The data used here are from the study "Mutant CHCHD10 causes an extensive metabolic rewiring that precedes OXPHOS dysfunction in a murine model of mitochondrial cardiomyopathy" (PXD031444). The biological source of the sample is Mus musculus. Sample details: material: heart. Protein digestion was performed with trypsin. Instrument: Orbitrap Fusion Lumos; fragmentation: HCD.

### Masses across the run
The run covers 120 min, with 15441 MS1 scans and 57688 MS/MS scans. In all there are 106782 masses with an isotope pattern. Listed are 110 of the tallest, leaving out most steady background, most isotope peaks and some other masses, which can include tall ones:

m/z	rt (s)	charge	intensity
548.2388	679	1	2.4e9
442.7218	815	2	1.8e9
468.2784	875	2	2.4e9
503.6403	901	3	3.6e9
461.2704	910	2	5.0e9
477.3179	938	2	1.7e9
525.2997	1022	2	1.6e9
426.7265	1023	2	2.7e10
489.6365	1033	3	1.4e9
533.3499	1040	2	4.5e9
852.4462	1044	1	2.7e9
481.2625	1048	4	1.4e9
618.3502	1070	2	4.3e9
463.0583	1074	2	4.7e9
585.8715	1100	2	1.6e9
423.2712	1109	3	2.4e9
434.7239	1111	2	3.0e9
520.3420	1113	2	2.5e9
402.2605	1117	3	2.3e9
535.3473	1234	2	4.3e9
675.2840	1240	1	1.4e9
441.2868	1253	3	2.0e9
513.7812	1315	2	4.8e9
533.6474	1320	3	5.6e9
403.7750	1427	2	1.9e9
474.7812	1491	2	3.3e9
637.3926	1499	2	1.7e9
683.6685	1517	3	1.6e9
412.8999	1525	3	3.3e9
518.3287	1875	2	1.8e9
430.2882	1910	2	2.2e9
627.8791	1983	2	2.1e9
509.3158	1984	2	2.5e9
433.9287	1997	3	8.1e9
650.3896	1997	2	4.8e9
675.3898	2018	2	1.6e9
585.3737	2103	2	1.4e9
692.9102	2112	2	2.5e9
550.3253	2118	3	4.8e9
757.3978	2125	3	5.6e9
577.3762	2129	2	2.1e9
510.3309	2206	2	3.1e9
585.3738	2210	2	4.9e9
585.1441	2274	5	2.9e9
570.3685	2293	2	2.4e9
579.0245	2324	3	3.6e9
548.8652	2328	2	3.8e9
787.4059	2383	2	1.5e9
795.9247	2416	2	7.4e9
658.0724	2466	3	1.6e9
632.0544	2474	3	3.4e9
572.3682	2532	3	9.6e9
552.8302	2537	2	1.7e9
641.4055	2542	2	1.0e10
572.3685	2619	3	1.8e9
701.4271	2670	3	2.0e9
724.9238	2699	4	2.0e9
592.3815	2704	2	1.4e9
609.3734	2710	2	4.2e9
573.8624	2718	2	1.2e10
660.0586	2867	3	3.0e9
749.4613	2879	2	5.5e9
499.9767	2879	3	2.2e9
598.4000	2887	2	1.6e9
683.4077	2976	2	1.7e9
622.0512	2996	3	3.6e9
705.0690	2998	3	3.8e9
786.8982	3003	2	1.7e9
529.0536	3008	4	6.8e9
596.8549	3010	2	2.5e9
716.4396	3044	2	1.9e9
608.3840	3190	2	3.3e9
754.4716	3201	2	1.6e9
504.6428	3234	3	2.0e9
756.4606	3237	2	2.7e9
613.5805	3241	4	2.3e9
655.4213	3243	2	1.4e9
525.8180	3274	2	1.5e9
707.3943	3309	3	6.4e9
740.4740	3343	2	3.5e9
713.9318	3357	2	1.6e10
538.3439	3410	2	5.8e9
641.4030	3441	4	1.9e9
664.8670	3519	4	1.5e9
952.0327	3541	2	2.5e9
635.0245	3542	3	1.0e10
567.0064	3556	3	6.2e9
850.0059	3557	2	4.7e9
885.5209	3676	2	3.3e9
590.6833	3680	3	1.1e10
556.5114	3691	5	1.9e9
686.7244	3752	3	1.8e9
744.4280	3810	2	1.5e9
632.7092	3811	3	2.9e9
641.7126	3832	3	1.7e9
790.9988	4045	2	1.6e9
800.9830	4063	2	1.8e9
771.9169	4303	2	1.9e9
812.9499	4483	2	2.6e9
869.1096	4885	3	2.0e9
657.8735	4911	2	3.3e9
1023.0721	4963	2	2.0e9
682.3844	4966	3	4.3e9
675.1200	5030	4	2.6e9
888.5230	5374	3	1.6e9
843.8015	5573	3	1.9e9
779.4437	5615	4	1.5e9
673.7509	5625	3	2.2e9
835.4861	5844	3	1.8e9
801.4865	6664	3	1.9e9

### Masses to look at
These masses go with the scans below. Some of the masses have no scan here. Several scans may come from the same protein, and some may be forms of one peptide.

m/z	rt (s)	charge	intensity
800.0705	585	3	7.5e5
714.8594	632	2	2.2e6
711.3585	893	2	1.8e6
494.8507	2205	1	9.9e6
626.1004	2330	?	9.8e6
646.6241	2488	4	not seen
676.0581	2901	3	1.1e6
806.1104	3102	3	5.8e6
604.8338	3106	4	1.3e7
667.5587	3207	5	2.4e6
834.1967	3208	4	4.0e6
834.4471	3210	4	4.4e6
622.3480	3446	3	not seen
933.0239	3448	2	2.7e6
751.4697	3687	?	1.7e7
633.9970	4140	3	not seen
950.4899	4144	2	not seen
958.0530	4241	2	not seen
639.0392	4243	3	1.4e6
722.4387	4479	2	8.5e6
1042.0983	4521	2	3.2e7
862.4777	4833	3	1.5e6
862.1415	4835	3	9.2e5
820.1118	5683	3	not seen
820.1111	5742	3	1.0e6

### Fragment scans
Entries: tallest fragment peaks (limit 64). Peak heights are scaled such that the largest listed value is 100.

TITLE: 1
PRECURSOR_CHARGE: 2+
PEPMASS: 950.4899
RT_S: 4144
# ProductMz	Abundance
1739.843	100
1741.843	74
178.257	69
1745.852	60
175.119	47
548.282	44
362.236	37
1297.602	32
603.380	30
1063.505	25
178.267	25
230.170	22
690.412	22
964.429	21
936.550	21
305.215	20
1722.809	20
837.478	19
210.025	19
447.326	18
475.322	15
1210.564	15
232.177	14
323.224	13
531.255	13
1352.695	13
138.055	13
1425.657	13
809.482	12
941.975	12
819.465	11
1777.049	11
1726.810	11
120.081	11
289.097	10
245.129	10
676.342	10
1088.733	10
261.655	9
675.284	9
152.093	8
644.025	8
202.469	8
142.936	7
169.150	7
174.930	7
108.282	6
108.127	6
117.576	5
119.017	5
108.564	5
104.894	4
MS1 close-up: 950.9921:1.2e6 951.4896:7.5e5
Rank 1: (tmtpro)-GLQSFVQC(cam)QPFER [99%]
Source protein: E3 ubiquitin-protein ligase HUWE1 (Huwe1, Q7TMY8)
Fragment ions: [(175.12, "y1"), (548.28, "y4"), (362.24, "b1"), (1297.60, "y10"), (603.38, "b3"), (1063.51, "y8"), (690.41, "b4"), (964.43, "y7"), (936.55, "b6"), (305.22, "cleaved tag"), (837.48, "b5"), (447.33, "a2"), (475.32, "b2"), (1210.56, "y9"), (531.26, "y4-NH3"), (1352.70, "b9"), (1425.66, "y11"), (809.48, "a5"), (941.98, "precursor-NH3 2+"), (819.47, "b5-H2O"), (120.08, "immonium F"), (289.10, "int QC(cam)"), (245.13, "int PF"), (676.34, "y5")]

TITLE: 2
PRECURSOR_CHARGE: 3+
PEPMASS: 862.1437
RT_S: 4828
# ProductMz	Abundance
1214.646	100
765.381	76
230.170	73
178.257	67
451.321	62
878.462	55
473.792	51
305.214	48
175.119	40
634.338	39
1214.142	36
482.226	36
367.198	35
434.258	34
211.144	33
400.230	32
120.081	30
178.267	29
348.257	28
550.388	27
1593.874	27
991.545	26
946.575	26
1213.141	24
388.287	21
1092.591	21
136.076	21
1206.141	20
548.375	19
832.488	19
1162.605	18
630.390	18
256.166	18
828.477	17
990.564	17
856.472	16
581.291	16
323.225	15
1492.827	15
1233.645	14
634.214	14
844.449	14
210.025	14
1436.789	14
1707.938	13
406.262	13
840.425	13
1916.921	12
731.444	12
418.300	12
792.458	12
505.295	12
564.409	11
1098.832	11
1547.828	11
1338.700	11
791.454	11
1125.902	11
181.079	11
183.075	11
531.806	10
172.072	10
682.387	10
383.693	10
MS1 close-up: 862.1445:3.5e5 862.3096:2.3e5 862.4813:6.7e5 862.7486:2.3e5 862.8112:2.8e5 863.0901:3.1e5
Rank 1: (tmtpro)-EAEMLLTGGFGLDK(tmtpro)NPQR [99%]
Source protein: Eukaryotic elongation factor 2 kinase (Eef2k, O08796)
Fragment ions: [(765.38, "b4"), (878.46, "b5"), (473.79, "y5 2+"), (305.21, "cleaved tag"), (175.12, "y1"), (634.34, "b3"), (434.26, "b1"), (400.23, "y3"), (120.08, "immonium F"), (1593.87, "y12"), (991.55, "b6"), (946.58, "y5"), (1092.59, "b7"), (856.47, "precursor-NH3 3+"), (1492.83, "y11"), (406.26, "a1"), (505.30, "b2")]

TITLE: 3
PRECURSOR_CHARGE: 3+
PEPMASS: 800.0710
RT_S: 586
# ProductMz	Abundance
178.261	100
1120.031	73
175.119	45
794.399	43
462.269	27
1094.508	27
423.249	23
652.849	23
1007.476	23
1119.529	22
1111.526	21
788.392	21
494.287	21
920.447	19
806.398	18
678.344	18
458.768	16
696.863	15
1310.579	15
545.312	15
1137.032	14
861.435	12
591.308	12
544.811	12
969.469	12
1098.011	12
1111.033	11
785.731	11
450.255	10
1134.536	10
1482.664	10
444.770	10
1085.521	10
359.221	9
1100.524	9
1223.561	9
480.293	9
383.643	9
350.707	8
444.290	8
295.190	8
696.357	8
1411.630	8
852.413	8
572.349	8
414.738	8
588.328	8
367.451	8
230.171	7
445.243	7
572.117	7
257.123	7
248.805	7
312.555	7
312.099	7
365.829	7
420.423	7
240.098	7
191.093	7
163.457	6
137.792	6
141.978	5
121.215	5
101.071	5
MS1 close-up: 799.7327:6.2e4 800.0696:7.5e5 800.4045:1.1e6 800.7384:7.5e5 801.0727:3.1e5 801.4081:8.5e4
Rank 1: (tmtpro)-RQQQAATSESSNQSETSVR [99%]
Source protein: E3 ubiquitin-protein ligase HUWE1 (Huwe1, Q7TMY8)
Fragment ions: [(175.12, "y1"), (794.40, "precursor-NH3 3+"), (462.27, "y4"), (1094.51, "y10"), (423.25, "b4 2+"), (652.85, "b9 2+"), (1007.48, "y9"), (788.39, "y7-H2O"), (494.29, "b6 2+"), (920.45, "y8"), (806.40, "y7"), (678.34, "y6"), (458.77, "b5 2+"), (1310.58, "y12"), (545.31, "b7 2+ 13C"), (591.31, "y5"), (544.81, "b7 2+"), (450.26, "b5-NH3 2+"), (1482.66, "y14"), (359.22, "b3 2+"), (1223.56, "y11"), (350.71, "b3-NH3 2+"), (295.19, "b2 2+"), (696.36, "b10 2+"), (1411.63, "y13"), (852.41, "b13-NH3 2+"), (572.35, "b2-NH3"), (414.74, "b4-NH3 2+"), (588.33, "b8 2+"), (445.24, "y4-NH3"), (257.12, "int QQ"), (101.07, "immonium Q")]

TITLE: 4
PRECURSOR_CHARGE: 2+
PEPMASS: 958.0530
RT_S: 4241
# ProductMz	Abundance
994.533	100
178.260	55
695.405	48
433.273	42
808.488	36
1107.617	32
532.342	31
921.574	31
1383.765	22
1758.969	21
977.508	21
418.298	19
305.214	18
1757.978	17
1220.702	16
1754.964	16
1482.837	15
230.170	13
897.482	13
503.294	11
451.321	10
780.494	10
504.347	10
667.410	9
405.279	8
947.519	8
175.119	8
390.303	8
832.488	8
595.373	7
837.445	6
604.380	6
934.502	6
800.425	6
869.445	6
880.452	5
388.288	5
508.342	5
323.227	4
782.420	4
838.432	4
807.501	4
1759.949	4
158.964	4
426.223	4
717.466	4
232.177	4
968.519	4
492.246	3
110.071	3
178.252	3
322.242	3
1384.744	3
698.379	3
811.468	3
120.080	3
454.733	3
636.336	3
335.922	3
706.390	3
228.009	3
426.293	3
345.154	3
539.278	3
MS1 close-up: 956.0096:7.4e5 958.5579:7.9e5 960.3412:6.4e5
Rank 1: (tmtpro)-QVYILPPPAEQLSR [99%]
Source protein: Immunoglobulin heavy constant gamma 2B (Ighg2b, P01867)
Fragment ions: [(994.53, "y9"), (695.41, "b3"), (433.27, "b1"), (808.49, "b4"), (1107.62, "y10"), (532.34, "b2"), (921.57, "b5"), (1383.77, "y12"), (977.51, "y9-NH3"), (305.21, "cleaved tag"), (1220.70, "y11"), (1482.84, "y13"), (897.48, "y8"), (503.29, "y4"), (780.49, "a4"), (504.35, "a2"), (667.41, "a3"), (405.28, "a1"), (175.12, "y1"), (800.43, "y7"), (880.45, "y8-NH3"), (782.42, "y7-H2O"), (492.25, "int PPPAE"), (636.34, "int PPAEQL")]

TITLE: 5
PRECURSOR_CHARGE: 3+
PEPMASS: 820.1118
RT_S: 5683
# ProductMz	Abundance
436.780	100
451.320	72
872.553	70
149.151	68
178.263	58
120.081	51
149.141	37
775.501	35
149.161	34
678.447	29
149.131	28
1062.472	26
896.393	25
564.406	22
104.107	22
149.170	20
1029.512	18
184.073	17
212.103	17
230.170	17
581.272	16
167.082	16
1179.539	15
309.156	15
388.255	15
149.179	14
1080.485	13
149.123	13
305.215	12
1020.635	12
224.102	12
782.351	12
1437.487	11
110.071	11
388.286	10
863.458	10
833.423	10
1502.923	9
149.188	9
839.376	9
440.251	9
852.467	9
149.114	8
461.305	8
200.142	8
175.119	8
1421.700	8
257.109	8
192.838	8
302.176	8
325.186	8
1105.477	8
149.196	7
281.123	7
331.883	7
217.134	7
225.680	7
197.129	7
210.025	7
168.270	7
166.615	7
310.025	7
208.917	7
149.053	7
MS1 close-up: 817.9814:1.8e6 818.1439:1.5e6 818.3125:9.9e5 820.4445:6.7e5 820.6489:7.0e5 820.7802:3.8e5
Rank 1: C(cam)PAPNLEGGPSVFIFPPNIK(tmtpro) [99%]
Source protein: Immunoglobulin heavy constant gamma 2B (Ighg2b, P01867)
Fragment ions: [(436.78, "y5 2+"), (451.32, "y1"), (872.55, "y5"), (120.08, "immonium F"), (775.50, "y4"), (678.45, "y3"), (1062.47, "b11-H2O"), (896.39, "b9"), (564.41, "y2"), (212.10, "int PN"), (1179.54, "b12"), (309.16, "int PPN"), (388.26, "y4 2+"), (1080.49, "b11"), (305.22, "cleaved tag"), (782.35, "b7"), (839.38, "b8"), (1421.70, "b14-H2O"), (325.19, "int PNL")]

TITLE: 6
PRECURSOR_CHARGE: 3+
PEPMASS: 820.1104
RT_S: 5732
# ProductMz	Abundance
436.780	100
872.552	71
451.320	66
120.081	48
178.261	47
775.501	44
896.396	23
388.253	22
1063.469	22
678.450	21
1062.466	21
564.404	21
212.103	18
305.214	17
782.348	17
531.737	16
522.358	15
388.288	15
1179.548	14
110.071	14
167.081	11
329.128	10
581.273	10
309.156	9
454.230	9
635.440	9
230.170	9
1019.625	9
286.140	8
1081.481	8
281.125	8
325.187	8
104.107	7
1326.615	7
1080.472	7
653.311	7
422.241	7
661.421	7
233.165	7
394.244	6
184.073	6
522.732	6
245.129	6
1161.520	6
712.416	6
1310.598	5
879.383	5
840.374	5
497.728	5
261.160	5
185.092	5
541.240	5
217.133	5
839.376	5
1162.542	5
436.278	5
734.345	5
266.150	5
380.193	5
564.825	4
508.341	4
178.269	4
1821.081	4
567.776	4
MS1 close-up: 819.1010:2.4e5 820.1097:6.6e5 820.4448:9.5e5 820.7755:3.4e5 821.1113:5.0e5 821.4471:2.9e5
The same precursor as scan 5. Recurring here: that scan's b12, y1, y2, y3, y4, y4 2+, y5 and y5 2+.
Rank 1: C(cam)PAPNLEGGPSVFIFPPNIK(tmtpro) [99%]
Source protein: Immunoglobulin heavy constant gamma 2B (Ighg2b, P01867)
Fragment ions: [(436.78, "y5 2+"), (872.55, "y5"), (451.32, "y1"), (120.08, "immonium F"), (775.50, "y4"), (896.40, "b9"), (388.25, "y4 2+"), (1063.47, "b11-H2O 13C"), (678.45, "y3"), (1062.47, "b11-H2O"), (564.40, "y2"), (212.10, "int PN"), (305.21, "cleaved tag"), (782.35, "b7"), (1179.55, "b12"), (167.08, "int PS-H2O"), (329.13, "b3"), (309.16, "int PPN"), (454.23, "int PNLE"), (1019.63, "y6"), (1081.48, "b11 13C"), (325.19, "int PNL"), (1326.62, "b13"), (1080.47, "b11"), (653.31, "b6"), (422.24, "int PPNI"), (661.42, "y3-NH3"), (233.17, "int FI-CO"), (245.13, "int FP"), (261.16, "int FI"), (185.09, "int PS"), (217.13, "int FP-CO"), (839.38, "b8"), (266.15, "int PAP"), (380.19, "int PAPN")]

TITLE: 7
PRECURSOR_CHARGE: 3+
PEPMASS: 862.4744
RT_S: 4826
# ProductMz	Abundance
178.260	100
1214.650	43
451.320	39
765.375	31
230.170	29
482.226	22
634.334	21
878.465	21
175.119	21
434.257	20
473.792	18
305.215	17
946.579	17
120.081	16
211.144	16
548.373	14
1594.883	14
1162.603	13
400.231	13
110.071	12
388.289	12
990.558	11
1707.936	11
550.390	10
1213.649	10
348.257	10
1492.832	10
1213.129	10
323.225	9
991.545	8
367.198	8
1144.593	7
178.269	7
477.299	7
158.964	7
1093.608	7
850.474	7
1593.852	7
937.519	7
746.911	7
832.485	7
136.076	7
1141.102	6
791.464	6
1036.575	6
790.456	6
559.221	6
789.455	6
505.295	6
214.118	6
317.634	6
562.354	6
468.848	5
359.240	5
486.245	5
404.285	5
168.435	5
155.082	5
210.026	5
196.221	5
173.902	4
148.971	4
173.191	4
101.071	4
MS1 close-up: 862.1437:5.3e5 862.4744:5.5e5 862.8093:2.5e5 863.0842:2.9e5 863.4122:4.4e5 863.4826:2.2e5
Rank 1: (tmtpro)-EAEMLLTGGFGLDK(tmtpro)NPQR at M+1 [99%]
Source protein: Eukaryotic elongation factor 2 kinase (Eef2k, O08796)
Fragment ions: [(765.38, "b4"), (634.33, "b3"), (878.47, "b5"), (175.12, "y1"), (434.26, "b1"), (473.79, "y5 2+"), (305.22, "cleaved tag"), (946.58, "y5"), (120.08, "immonium F"), (400.23, "y3"), (1492.83, "y11"), (991.55, "b6"), (477.30, "a2"), (1593.85, "y12"), (746.91, "y11 2+"), (505.30, "b2"), (101.07, "immonium Q")]

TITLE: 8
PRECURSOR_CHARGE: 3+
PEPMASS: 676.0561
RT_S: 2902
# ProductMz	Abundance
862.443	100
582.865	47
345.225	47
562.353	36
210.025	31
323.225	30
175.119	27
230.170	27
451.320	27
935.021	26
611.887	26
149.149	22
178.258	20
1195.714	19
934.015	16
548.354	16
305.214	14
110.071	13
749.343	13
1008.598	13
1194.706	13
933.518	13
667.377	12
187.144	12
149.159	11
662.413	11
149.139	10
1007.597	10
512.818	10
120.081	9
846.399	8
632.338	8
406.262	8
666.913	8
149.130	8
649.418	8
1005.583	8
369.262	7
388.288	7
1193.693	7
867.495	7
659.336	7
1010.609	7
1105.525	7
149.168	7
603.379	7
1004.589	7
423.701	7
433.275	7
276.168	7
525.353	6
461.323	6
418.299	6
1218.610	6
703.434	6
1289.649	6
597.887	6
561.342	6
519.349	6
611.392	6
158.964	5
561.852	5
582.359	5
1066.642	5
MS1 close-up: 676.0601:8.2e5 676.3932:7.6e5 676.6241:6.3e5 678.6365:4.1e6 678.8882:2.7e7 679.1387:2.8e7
Rank 1: (tmtpro)-K(tmtpro)AIQDPAFSDGIR [99%]
Source protein: E3 ubiquitin-protein ligase HUWE1 (Huwe1, Q7TMY8)
Fragment ions: [(862.44, "y8"), (582.87, "b5 2+"), (345.23, "y3"), (175.12, "y1"), (305.21, "cleaved tag"), (120.08, "immonium F"), (666.91, "b7 2+"), (369.26, "b1 2+"), (1105.53, "y10"), (525.35, "b4 2+"), (461.32, "b3 2+"), (1218.61, "y11"), (1289.65, "y12")]

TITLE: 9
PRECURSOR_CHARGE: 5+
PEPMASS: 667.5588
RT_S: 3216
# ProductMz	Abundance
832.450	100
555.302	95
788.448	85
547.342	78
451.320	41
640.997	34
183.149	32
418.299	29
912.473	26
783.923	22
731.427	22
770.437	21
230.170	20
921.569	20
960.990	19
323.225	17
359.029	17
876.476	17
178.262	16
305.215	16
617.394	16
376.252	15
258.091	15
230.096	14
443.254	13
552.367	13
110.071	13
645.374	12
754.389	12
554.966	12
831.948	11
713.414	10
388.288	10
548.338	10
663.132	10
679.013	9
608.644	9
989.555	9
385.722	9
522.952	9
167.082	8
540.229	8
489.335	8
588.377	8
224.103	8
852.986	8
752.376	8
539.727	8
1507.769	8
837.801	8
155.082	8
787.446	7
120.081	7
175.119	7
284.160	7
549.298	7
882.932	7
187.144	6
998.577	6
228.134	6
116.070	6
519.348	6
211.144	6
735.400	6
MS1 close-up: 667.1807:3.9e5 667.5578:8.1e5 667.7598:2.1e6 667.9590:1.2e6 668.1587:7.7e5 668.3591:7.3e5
Rank 1: (tmtpro)-LEPSGPISTINPC(cam)PPC(cam)K(tmtpro)EC(cam)HK(tmtpro) [99%]
Source protein: Immunoglobulin heavy constant gamma 2B (Ighg2b, P01867)
Fragment ions: [(832.45, "y8 2+"), (555.30, "y8 3+"), (788.45, "b5"), (547.34, "b2"), (451.32, "y1"), (641.00, "y10 3+"), (183.15, "int PI-CO"), (418.30, "b1"), (912.47, "y9 2+"), (783.92, "y7 2+"), (731.43, "b4"), (770.44, "b5-H2O"), (960.99, "y10 2+"), (305.22, "cleaved tag"), (258.09, "int PC(cam)"), (230.10, "int PC(cam)-CO"), (110.07, "immonium H"), (713.41, "b4-H2O"), (679.01, "y11 3+"), (608.64, "y9 3+"), (522.95, "y7 3+"), (588.38, "y2"), (155.08, "int GP"), (787.45, "int PPC(cam)K(tmtpro)"), (998.58, "b7"), (228.13, "int IN"), (519.35, "a2"), (211.14, "int PI"), (735.40, "y6 2+")]

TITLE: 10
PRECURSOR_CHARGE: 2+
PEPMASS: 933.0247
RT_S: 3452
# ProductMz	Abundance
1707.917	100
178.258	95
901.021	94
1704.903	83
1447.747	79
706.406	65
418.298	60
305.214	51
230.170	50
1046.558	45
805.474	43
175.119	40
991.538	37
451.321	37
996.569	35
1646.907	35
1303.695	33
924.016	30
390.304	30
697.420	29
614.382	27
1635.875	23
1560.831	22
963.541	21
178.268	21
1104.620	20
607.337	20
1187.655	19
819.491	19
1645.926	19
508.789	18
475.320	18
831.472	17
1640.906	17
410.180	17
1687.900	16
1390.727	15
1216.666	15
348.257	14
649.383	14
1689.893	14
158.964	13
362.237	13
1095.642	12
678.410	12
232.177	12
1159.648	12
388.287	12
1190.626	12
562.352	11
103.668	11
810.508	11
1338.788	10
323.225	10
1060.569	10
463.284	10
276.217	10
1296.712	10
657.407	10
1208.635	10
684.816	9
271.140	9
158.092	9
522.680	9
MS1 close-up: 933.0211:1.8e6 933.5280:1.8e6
Rank 1: (tmtpro)-LGSSGLGSASSIQAAVR [99%]
Source protein: E3 ubiquitin-protein ligase HUWE1 (Huwe1, Q7TMY8)
Fragment ions: [(1447.75, "y16"), (706.41, "b5"), (418.30, "b1"), (305.21, "cleaved tag"), (1046.56, "y11"), (175.12, "y1"), (1303.70, "y14"), (924.02, "precursor-H2O 2+"), (390.30, "a1"), (963.54, "b8"), (819.49, "b6"), (475.32, "b2"), (831.47, "y8"), (1390.73, "y15"), (1216.67, "y13"), (649.38, "b4"), (678.41, "a5"), (1159.65, "y12"), (1190.63, "b11-H2O"), (562.35, "b3"), (657.41, "y6"), (1208.64, "b11"), (271.14, "int QAA"), (158.09, "y1-NH3")]

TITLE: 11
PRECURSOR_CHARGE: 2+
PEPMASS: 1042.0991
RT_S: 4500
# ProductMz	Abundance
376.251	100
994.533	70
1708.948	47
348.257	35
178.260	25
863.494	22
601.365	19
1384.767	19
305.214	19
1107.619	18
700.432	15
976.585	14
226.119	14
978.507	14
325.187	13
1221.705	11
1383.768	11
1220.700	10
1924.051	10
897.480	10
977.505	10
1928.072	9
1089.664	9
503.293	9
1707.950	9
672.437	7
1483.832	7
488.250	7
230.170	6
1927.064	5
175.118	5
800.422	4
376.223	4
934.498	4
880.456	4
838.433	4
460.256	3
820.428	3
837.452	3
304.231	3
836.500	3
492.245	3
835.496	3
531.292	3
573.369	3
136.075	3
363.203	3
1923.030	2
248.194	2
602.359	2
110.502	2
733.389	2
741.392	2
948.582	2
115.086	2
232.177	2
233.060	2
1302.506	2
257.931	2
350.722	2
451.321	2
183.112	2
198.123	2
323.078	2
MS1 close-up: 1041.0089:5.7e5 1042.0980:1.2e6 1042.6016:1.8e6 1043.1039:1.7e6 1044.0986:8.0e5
Relative to scan 4, the neutral mass is about 168.09 Da heavier. Shared peaks include that scan's y1, y4, y7, y8, y9, y10, y11 and y12. Moved by the same mass: scan 4's b1 to 601.37 (b3 here), b2 to 700.43 (b4 here), b3 to 863.49 (b5 here), b4 to 976.59 (b6 here), b5 to 1089.66 (b7 here).
Rank 1: (tmtpro)-APQVYILPPPAEQLSR [99%]
Source protein: Immunoglobulin heavy constant gamma 2B (Ighg2b, P01867)
Fragment ions: [(376.25, "b1"), (994.53, "y9"), (1708.95, "b13"), (348.26, "a1"), (863.49, "b5"), (601.37, "b3"), (305.21, "cleaved tag"), (1107.62, "y10"), (700.43, "b4"), (976.59, "b6"), (226.12, "int PQ"), (325.19, "int PQV"), (1221.71, "y11 13C"), (1383.77, "y12"), (1220.70, "y11"), (897.48, "y8"), (977.51, "y9-NH3"), (1089.66, "b7"), (503.29, "y4"), (1707.95, "y15"), (672.44, "a4"), (488.25, "int PQVY"), (175.12, "y1"), (800.42, "y7"), (376.22, "int VYI"), (880.46, "y8-NH3"), (836.50, "a5 13C"), (492.25, "int PPPAE"), (835.50, "a5"), (573.37, "a3"), (136.08, "immonium Y"), (363.20, "int PPPA"), (948.58, "a6"), (198.12, "int PQ-CO")]

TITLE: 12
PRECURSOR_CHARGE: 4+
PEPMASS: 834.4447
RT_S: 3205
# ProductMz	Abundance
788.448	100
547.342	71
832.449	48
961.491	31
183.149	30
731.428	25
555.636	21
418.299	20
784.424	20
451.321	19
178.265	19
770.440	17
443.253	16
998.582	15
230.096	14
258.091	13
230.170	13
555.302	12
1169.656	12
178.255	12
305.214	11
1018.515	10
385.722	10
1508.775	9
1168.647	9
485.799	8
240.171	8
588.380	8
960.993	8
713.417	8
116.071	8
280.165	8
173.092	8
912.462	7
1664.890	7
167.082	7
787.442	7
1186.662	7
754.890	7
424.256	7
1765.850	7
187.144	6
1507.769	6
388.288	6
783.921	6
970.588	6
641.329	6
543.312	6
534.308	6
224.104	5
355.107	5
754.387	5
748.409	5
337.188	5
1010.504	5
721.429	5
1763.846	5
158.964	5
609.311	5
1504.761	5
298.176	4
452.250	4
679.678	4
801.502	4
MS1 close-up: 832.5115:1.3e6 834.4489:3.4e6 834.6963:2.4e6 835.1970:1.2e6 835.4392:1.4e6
Rank 1: (tmtpro)-LEPSGPISTINPC(cam)PPC(cam)K(tmtpro)EC(cam)HK(tmtpro) at M+1 [60%]; alternatively (tmtpro)-LEPSGPISTIN(deam)PC(cam)PPC(cam)K(tmtpro)EC(cam)HK(tmtpro) [35%]
The extra dalton could be deamidation or an isotope peak.
Source protein: Immunoglobulin heavy constant gamma 2B (Ighg2b, P01867)
Fragment ions (first sequence): [(788.45, "b5"), (547.34, "b2"), (832.45, "y8 2+"), (961.49, "y10 2+ 13C"), (731.43, "b4"), (555.64, "y8 3+ 13C"), (418.30, "b1"), (784.42, "y7 2+ 13C"), (451.32, "y1"), (770.44, "b5-H2O"), (998.58, "b7"), (230.10, "int PC(cam)-CO"), (258.09, "int PC(cam)"), (555.30, "y8 3+"), (1169.66, "b9-H2O 13C"), (305.21, "cleaved tag"), (1168.65, "b9-H2O"), (588.38, "y2"), (960.99, "y10 2+"), (713.42, "b4-H2O"), (280.17, "int PIS-H2O"), (912.46, "y9 2+"), (787.44, "int PPC(cam)K(tmtpro)"), (1186.66, "b9"), (783.92, "y7 2+"), (970.59, "a7"), (748.41, "y3"), (298.18, "int PIS"), (452.25, "int PSGPI")]

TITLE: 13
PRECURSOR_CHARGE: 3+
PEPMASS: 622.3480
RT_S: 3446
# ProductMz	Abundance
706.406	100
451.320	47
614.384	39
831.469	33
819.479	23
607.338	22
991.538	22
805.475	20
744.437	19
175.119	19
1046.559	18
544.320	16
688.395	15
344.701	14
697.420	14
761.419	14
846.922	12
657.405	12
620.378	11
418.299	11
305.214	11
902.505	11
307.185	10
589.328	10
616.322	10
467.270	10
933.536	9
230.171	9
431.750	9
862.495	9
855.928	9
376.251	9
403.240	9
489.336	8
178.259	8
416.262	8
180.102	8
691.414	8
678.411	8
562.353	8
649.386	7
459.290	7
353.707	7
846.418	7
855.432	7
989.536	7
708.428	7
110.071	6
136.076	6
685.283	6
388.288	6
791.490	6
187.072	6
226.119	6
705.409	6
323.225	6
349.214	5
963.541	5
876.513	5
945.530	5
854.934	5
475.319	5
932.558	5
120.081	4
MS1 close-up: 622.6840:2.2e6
The same neutral mass as scan 10, in a different charge state and at about the same time. Shared peaks include that scan's b3, b4, b5, b8, y1, y6, y8 and y11.
Rank 1: (tmtpro)-LGSSGLGSASSIQAAVR [90%]
Source protein: E3 ubiquitin-protein ligase HUWE1 (Huwe1, Q7TMY8)
Fragment ions: [(706.41, "b5"), (831.47, "y8"), (744.44, "y7"), (175.12, "y1"), (1046.56, "y11"), (544.32, "y5"), (688.40, "b5-H2O"), (657.41, "y6"), (418.30, "b1"), (305.21, "cleaved tag"), (902.51, "y9"), (416.26, "y4"), (678.41, "a5"), (562.35, "b3"), (649.39, "b4"), (989.54, "y10"), (963.54, "b8"), (876.51, "b7"), (945.53, "b8-H2O"), (475.32, "b2")]
Apparently also in the isolation window: (tmtpro)-AIMAQLPQEQK(tmtpro) (3+, m/z 622.36): y1 451.32, b2 489.34, b3 620.38, b4 691.41, b6 932.56, y5 933.54

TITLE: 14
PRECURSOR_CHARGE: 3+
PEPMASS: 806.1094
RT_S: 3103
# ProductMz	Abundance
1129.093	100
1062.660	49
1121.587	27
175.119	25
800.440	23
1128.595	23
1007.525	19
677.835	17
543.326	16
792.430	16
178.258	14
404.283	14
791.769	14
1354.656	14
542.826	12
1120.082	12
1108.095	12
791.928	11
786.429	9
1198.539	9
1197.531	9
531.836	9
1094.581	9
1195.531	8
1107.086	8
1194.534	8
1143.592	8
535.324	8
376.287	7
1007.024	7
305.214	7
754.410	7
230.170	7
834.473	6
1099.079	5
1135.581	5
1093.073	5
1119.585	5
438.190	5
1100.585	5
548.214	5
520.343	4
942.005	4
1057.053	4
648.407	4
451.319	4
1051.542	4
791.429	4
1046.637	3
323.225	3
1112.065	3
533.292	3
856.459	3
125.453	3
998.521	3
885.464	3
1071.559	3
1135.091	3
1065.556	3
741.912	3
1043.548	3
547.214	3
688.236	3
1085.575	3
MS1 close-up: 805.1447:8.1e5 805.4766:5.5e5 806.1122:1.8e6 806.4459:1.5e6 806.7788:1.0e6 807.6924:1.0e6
Rank 1: unknown

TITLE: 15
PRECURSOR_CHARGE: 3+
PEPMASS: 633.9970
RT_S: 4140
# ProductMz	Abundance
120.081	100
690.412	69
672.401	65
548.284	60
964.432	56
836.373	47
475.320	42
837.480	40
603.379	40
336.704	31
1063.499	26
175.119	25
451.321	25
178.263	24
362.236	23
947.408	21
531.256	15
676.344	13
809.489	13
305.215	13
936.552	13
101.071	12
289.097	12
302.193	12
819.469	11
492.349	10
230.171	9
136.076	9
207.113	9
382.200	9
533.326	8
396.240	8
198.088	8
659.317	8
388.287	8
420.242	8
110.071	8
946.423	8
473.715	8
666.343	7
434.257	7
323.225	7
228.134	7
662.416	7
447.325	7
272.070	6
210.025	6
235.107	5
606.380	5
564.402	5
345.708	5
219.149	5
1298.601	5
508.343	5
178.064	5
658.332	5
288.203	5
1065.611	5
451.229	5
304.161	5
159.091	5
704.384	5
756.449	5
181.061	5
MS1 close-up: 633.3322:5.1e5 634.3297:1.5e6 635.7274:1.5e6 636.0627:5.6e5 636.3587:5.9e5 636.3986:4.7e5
Same neutral mass as scan 1, at another charge and at about the same time. The peaks in common include scan 1's b4, b5, b6, y1, y4, y5, y7 and y8.
Rank 1: (tmtpro)-GLQSFVQC(cam)QPFER [99%]
Source protein: E3 ubiquitin-protein ligase HUWE1 (Huwe1, Q7TMY8)
Fragment ions: [(120.08, "immonium F"), (690.41, "b4"), (672.40, "b4-H2O"), (548.28, "y4"), (964.43, "y7"), (836.37, "y6"), (475.32, "b2"), (837.48, "b5"), (603.38, "b3"), (1063.50, "y8"), (175.12, "y1"), (362.24, "b1"), (947.41, "y7-NH3"), (531.26, "y4-NH3"), (676.34, "y5"), (809.49, "a5"), (305.22, "cleaved tag"), (936.55, "b6"), (101.07, "immonium Q"), (289.10, "int QC(cam)"), (819.47, "b5-H2O"), (207.11, "int SF-CO"), (659.32, "y5-NH3"), (946.42, "y7-H2O"), (473.72, "y7-H2O 2+"), (228.13, "int VQ"), (662.42, "a4"), (447.33, "a2"), (235.11, "int SF"), (658.33, "y5-H2O"), (451.23, "y3"), (304.16, "y2")]

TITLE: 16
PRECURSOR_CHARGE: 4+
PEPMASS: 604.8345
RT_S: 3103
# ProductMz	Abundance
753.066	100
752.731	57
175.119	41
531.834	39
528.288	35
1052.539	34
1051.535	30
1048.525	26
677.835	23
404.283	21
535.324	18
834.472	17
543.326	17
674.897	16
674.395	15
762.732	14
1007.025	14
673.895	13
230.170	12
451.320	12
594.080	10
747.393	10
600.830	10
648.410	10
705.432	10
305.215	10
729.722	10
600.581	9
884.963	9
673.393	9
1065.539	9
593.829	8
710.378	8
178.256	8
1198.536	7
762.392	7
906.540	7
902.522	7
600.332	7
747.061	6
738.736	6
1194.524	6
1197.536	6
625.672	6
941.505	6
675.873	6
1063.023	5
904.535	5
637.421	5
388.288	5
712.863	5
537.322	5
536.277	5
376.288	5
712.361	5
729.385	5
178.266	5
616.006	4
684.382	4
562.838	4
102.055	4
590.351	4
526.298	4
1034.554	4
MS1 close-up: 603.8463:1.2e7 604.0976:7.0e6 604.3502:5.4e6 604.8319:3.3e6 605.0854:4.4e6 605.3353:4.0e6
Rank 1: unassigned

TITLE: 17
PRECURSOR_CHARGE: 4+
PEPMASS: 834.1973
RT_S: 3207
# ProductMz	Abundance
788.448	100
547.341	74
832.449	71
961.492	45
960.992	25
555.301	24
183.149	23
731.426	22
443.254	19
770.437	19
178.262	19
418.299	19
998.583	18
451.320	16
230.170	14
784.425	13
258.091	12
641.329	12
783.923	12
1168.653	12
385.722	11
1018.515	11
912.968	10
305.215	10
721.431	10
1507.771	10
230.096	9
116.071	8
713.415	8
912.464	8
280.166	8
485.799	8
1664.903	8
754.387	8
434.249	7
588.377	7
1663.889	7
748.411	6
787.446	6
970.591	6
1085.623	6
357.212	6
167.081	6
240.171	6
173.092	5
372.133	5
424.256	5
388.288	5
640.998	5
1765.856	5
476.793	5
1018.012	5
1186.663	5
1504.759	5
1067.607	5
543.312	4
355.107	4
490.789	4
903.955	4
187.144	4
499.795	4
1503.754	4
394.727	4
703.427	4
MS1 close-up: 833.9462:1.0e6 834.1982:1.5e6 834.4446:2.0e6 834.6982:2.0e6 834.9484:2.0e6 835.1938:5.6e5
The same neutral mass as scan 9, at another charge and at about the same time. Shared peaks include scan 9's y1, y2, y7 2+, y8 2+, y8 3+, y9 2+, y10 2+ and y10 3+.
Rank 1: (tmtpro)-LEPSGPISTINPC(cam)PPC(cam)K(tmtpro)EC(cam)HK(tmtpro) [99%]
Source protein: Immunoglobulin heavy constant gamma 2B (Ighg2b, P01867)
Fragment ions: [(788.45, "b5"), (547.34, "b2"), (832.45, "y8 2+"), (961.49, "y10 2+ 13C"), (960.99, "y10 2+"), (555.30, "y8 3+"), (731.43, "b4"), (770.44, "b5-H2O"), (418.30, "b1"), (998.58, "b7"), (451.32, "y1"), (784.43, "y7 2+ 13C"), (258.09, "int PC(cam)"), (783.92, "y7 2+"), (1168.65, "b9-H2O"), (1018.52, "y11 2+ 13C"), (912.97, "y9 2+ 13C"), (305.22, "cleaved tag"), (230.10, "int PC(cam)-CO"), (713.42, "b4-H2O"), (912.46, "y9 2+"), (1664.90, "y8 13C"), (588.38, "y2"), (1663.89, "y8"), (748.41, "y3"), (787.45, "int PPC(cam)K(tmtpro)"), (970.59, "a7"), (1085.62, "b8"), (372.13, "int NPC(cam)"), (641.00, "y10 3+"), (1018.01, "y11 2+"), (1186.66, "b9"), (1067.61, "b8-H2O"), (903.96, "y9-NH3 2+"), (703.43, "a4")]

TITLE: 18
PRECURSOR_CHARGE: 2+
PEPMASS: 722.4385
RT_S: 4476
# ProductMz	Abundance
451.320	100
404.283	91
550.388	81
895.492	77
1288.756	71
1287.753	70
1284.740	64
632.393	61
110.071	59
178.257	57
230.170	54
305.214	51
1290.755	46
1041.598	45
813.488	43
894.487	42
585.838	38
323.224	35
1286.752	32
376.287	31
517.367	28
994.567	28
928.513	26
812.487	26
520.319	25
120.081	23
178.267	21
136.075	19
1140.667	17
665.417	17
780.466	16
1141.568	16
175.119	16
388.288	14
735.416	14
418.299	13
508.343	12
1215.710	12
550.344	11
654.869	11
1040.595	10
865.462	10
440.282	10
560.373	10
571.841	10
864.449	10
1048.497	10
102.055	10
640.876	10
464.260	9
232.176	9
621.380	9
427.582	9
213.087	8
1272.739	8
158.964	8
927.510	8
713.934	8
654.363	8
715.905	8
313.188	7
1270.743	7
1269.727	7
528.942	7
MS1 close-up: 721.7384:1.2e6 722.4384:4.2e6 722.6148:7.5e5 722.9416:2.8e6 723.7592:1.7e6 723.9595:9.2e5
Rank 1: (tmtpro)-VLDFDVK(tmtpro) [99%]
Source protein: E3 ubiquitin-protein ligase HUWE1 (Huwe1, Q7TMY8)
Fragment ions: [(451.32, "y1"), (404.28, "b1"), (550.39, "y2"), (632.39, "b3"), (305.21, "cleaved tag"), (894.49, "b5"), (376.29, "a1"), (517.37, "b2"), (812.49, "y4"), (120.08, "immonium F"), (665.42, "y3"), (1040.60, "y6"), (464.26, "y5 2+"), (927.51, "y5")]

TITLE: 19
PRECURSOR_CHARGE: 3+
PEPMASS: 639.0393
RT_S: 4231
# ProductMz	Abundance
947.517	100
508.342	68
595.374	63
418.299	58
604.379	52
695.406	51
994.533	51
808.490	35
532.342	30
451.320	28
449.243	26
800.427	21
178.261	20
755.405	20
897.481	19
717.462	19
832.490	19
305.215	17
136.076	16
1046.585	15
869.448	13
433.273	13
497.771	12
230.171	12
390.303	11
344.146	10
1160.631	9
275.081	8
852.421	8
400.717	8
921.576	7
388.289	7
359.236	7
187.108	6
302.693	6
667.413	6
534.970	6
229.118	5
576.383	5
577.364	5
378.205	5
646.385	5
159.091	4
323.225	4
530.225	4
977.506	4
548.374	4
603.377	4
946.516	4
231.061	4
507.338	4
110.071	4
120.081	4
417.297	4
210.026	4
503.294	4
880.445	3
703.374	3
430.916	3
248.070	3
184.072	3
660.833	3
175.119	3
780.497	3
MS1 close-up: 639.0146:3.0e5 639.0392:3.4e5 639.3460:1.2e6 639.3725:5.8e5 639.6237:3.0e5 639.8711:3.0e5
The same neutral mass as scan 4, at another charge and at about the same time. Recurring here: scan 4's b3, b4, b5, y1, y4, y7, y8 and y9.
Rank 1: (tmtpro)-QVYILPPPAEQLSR [99%]
Source protein: Immunoglobulin heavy constant gamma 2B (Ighg2b, P01867)
Fragment ions: [(695.41, "b3"), (994.53, "y9"), (808.49, "b4"), (532.34, "b2"), (449.24, "y8 2+"), (800.43, "y7"), (897.48, "y8"), (305.22, "cleaved tag"), (136.08, "immonium Y"), (433.27, "b1"), (497.77, "y9 2+"), (400.72, "y7 2+"), (921.58, "b5"), (667.41, "a3"), (977.51, "y9-NH3"), (503.29, "y4"), (703.37, "y6"), (175.12, "y1"), (780.50, "a4")]

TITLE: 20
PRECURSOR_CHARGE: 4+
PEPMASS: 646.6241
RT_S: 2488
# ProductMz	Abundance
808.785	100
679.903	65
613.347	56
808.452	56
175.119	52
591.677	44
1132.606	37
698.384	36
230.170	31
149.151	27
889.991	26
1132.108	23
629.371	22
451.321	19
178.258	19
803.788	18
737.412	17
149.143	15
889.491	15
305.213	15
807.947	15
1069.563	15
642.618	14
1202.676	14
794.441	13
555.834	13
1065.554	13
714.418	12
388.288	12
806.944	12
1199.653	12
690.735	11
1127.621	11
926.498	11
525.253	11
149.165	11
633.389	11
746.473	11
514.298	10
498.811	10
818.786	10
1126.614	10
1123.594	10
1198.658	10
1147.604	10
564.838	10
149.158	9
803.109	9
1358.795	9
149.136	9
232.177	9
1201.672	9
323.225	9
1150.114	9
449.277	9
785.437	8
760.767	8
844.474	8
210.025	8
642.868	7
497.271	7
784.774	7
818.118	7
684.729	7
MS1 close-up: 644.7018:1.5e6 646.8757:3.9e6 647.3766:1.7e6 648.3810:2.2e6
Rank 1: (tmtpro)-C(cam)K(tmtpro)VNN(deam)K(tmtpro)DLPSPIER [99%]
Source protein: Immunoglobulin heavy constant gamma 2B (Ighg2b, P01867)
Fragment ions: [(679.90, "y9 2+"), (613.35, "b5 2+"), (175.12, "y1"), (591.68, "b7 3+"), (698.38, "y6"), (629.37, "b8 3+"), (803.79, "b13 3+"), (737.41, "y10 2+"), (305.21, "cleaved tag"), (794.44, "y11 2+"), (555.83, "b4 2+"), (690.74, "b10 3+"), (926.50, "y8"), (514.30, "y4"), (498.81, "b3 2+"), (1358.80, "y9"), (449.28, "b2 2+"), (785.44, "y11-H2O 2+"), (497.27, "y4-NH3")]

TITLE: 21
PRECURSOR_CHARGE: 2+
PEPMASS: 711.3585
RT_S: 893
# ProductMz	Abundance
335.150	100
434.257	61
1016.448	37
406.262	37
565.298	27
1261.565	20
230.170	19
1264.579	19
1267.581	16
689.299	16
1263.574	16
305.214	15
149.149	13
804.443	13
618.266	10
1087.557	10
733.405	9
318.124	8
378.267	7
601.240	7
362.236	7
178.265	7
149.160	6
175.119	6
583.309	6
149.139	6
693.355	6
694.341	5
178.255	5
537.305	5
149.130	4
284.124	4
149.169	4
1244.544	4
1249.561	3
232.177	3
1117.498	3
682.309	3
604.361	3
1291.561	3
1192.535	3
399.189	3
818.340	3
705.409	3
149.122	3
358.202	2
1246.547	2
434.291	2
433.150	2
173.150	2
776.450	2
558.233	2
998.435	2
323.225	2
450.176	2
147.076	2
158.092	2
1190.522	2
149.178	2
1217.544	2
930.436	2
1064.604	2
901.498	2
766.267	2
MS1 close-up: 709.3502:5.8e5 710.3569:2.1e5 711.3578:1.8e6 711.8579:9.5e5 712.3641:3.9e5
Rank 1: (tmtpro)-TPTEAPADC(cam)R [99%]
Source protein: E3 ubiquitin-protein ligase HUWE1 (Huwe1, Q7TMY8)
Fragment ions: [(335.15, "y2"), (1016.45, "y9"), (406.26, "b1"), (689.30, "y6"), (305.21, "cleaved tag"), (804.44, "b5"), (618.27, "y5"), (1087.56, "b8"), (733.41, "b4"), (318.12, "y2-NH3"), (378.27, "a1"), (601.24, "y5-NH3"), (175.12, "y1"), (284.12, "int PAD"), (604.36, "b3"), (399.19, "int PTEA"), (818.34, "y7"), (705.41, "a4"), (433.15, "y3-NH3"), (776.45, "a5"), (998.44, "y9-H2O"), (450.18, "y3"), (158.09, "y1-NH3"), (901.50, "b6")]

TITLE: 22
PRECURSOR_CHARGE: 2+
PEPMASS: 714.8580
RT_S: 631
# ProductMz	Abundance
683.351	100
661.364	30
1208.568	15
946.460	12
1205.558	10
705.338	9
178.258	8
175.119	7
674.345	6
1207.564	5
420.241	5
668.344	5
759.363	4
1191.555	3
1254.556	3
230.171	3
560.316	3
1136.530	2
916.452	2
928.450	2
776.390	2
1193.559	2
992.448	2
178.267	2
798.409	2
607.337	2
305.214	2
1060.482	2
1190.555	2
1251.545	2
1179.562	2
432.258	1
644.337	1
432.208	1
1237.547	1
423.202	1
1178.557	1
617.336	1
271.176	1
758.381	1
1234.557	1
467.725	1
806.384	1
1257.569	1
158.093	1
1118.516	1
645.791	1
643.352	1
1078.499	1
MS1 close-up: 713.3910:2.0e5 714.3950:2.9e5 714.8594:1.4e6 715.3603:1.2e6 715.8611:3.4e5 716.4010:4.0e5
Rank 1: not identified

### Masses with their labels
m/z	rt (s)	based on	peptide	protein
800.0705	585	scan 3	(tmtpro)-RQQQAATSESSNQSETSVR	Huwe1
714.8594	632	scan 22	unassigned	-
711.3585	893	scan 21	(tmtpro)-TPTEAPADC(cam)R	Huwe1
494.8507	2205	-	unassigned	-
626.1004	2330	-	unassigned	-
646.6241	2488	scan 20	(tmtpro)-C(cam)K(tmtpro)VNN(deam)K(tmtpro)DLPSPIER	Ighg2b
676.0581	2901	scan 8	(tmtpro)-K(tmtpro)AIQDPAFSDGIR	Huwe1
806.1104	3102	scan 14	unassigned	-
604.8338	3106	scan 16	unassigned	-
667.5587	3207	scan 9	(tmtpro)-LEPSGPISTINPC(cam)PPC(cam)K(tmtpro)EC(cam)HK(tmtpro)	Ighg2b
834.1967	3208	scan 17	(tmtpro)-LEPSGPISTINPC(cam)PPC(cam)K(tmtpro)EC(cam)HK(tmtpro)	Ighg2b
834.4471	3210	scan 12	(tmtpro)-LEPSGPISTINPC(cam)PPC(cam)K(tmtpro)EC(cam)HK(tmtpro) at M+1 (uncertain)	Ighg2b
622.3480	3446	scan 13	(tmtpro)-LGSSGLGSASSIQAAVR	Huwe1
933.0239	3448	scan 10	(tmtpro)-LGSSGLGSASSIQAAVR	Huwe1
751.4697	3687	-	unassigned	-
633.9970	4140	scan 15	(tmtpro)-GLQSFVQC(cam)QPFER	Huwe1
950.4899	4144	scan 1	(tmtpro)-GLQSFVQC(cam)QPFER	Huwe1
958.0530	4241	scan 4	(tmtpro)-QVYILPPPAEQLSR	Ighg2b
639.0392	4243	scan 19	(tmtpro)-QVYILPPPAEQLSR	Ighg2b
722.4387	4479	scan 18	(tmtpro)-VLDFDVK(tmtpro)	Huwe1
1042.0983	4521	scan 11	(tmtpro)-APQVYILPPPAEQLSR	Ighg2b
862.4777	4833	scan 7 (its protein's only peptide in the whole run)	(tmtpro)-EAEMLLTGGFGLDK(tmtpro)NPQR at M+1	Eef2k (rests on one peptide)
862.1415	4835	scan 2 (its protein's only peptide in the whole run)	(tmtpro)-EAEMLLTGGFGLDK(tmtpro)NPQR	Eef2k (rests on one peptide)
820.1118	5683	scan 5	C(cam)PAPNLEGGPSVFIFPPNIK(tmtpro)	Ighg2b
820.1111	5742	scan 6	C(cam)PAPNLEGGPSVFIFPPNIK(tmtpro)	Ighg2b

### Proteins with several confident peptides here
- Scans 1, 3, 8, 10, 13, 15, 18 and 21: 6 peptides of E3 ubiquitin-protein ligase HUWE1 (Huwe1, Q7TMY8). These scans cover residues 11-20, 517-529, 617-629, 3751-3767, 3788-3806 and 3994-4000 of its 4377 residues.
- Scans 4, 5, 6, 9, 11, 12, 17, 19 and 20: 5 peptides of Immunoglobulin heavy constant gamma 2B (Ighg2b, P01867). These scans cover residues 96-136, 209-222 and 233-248 of its 404 residues.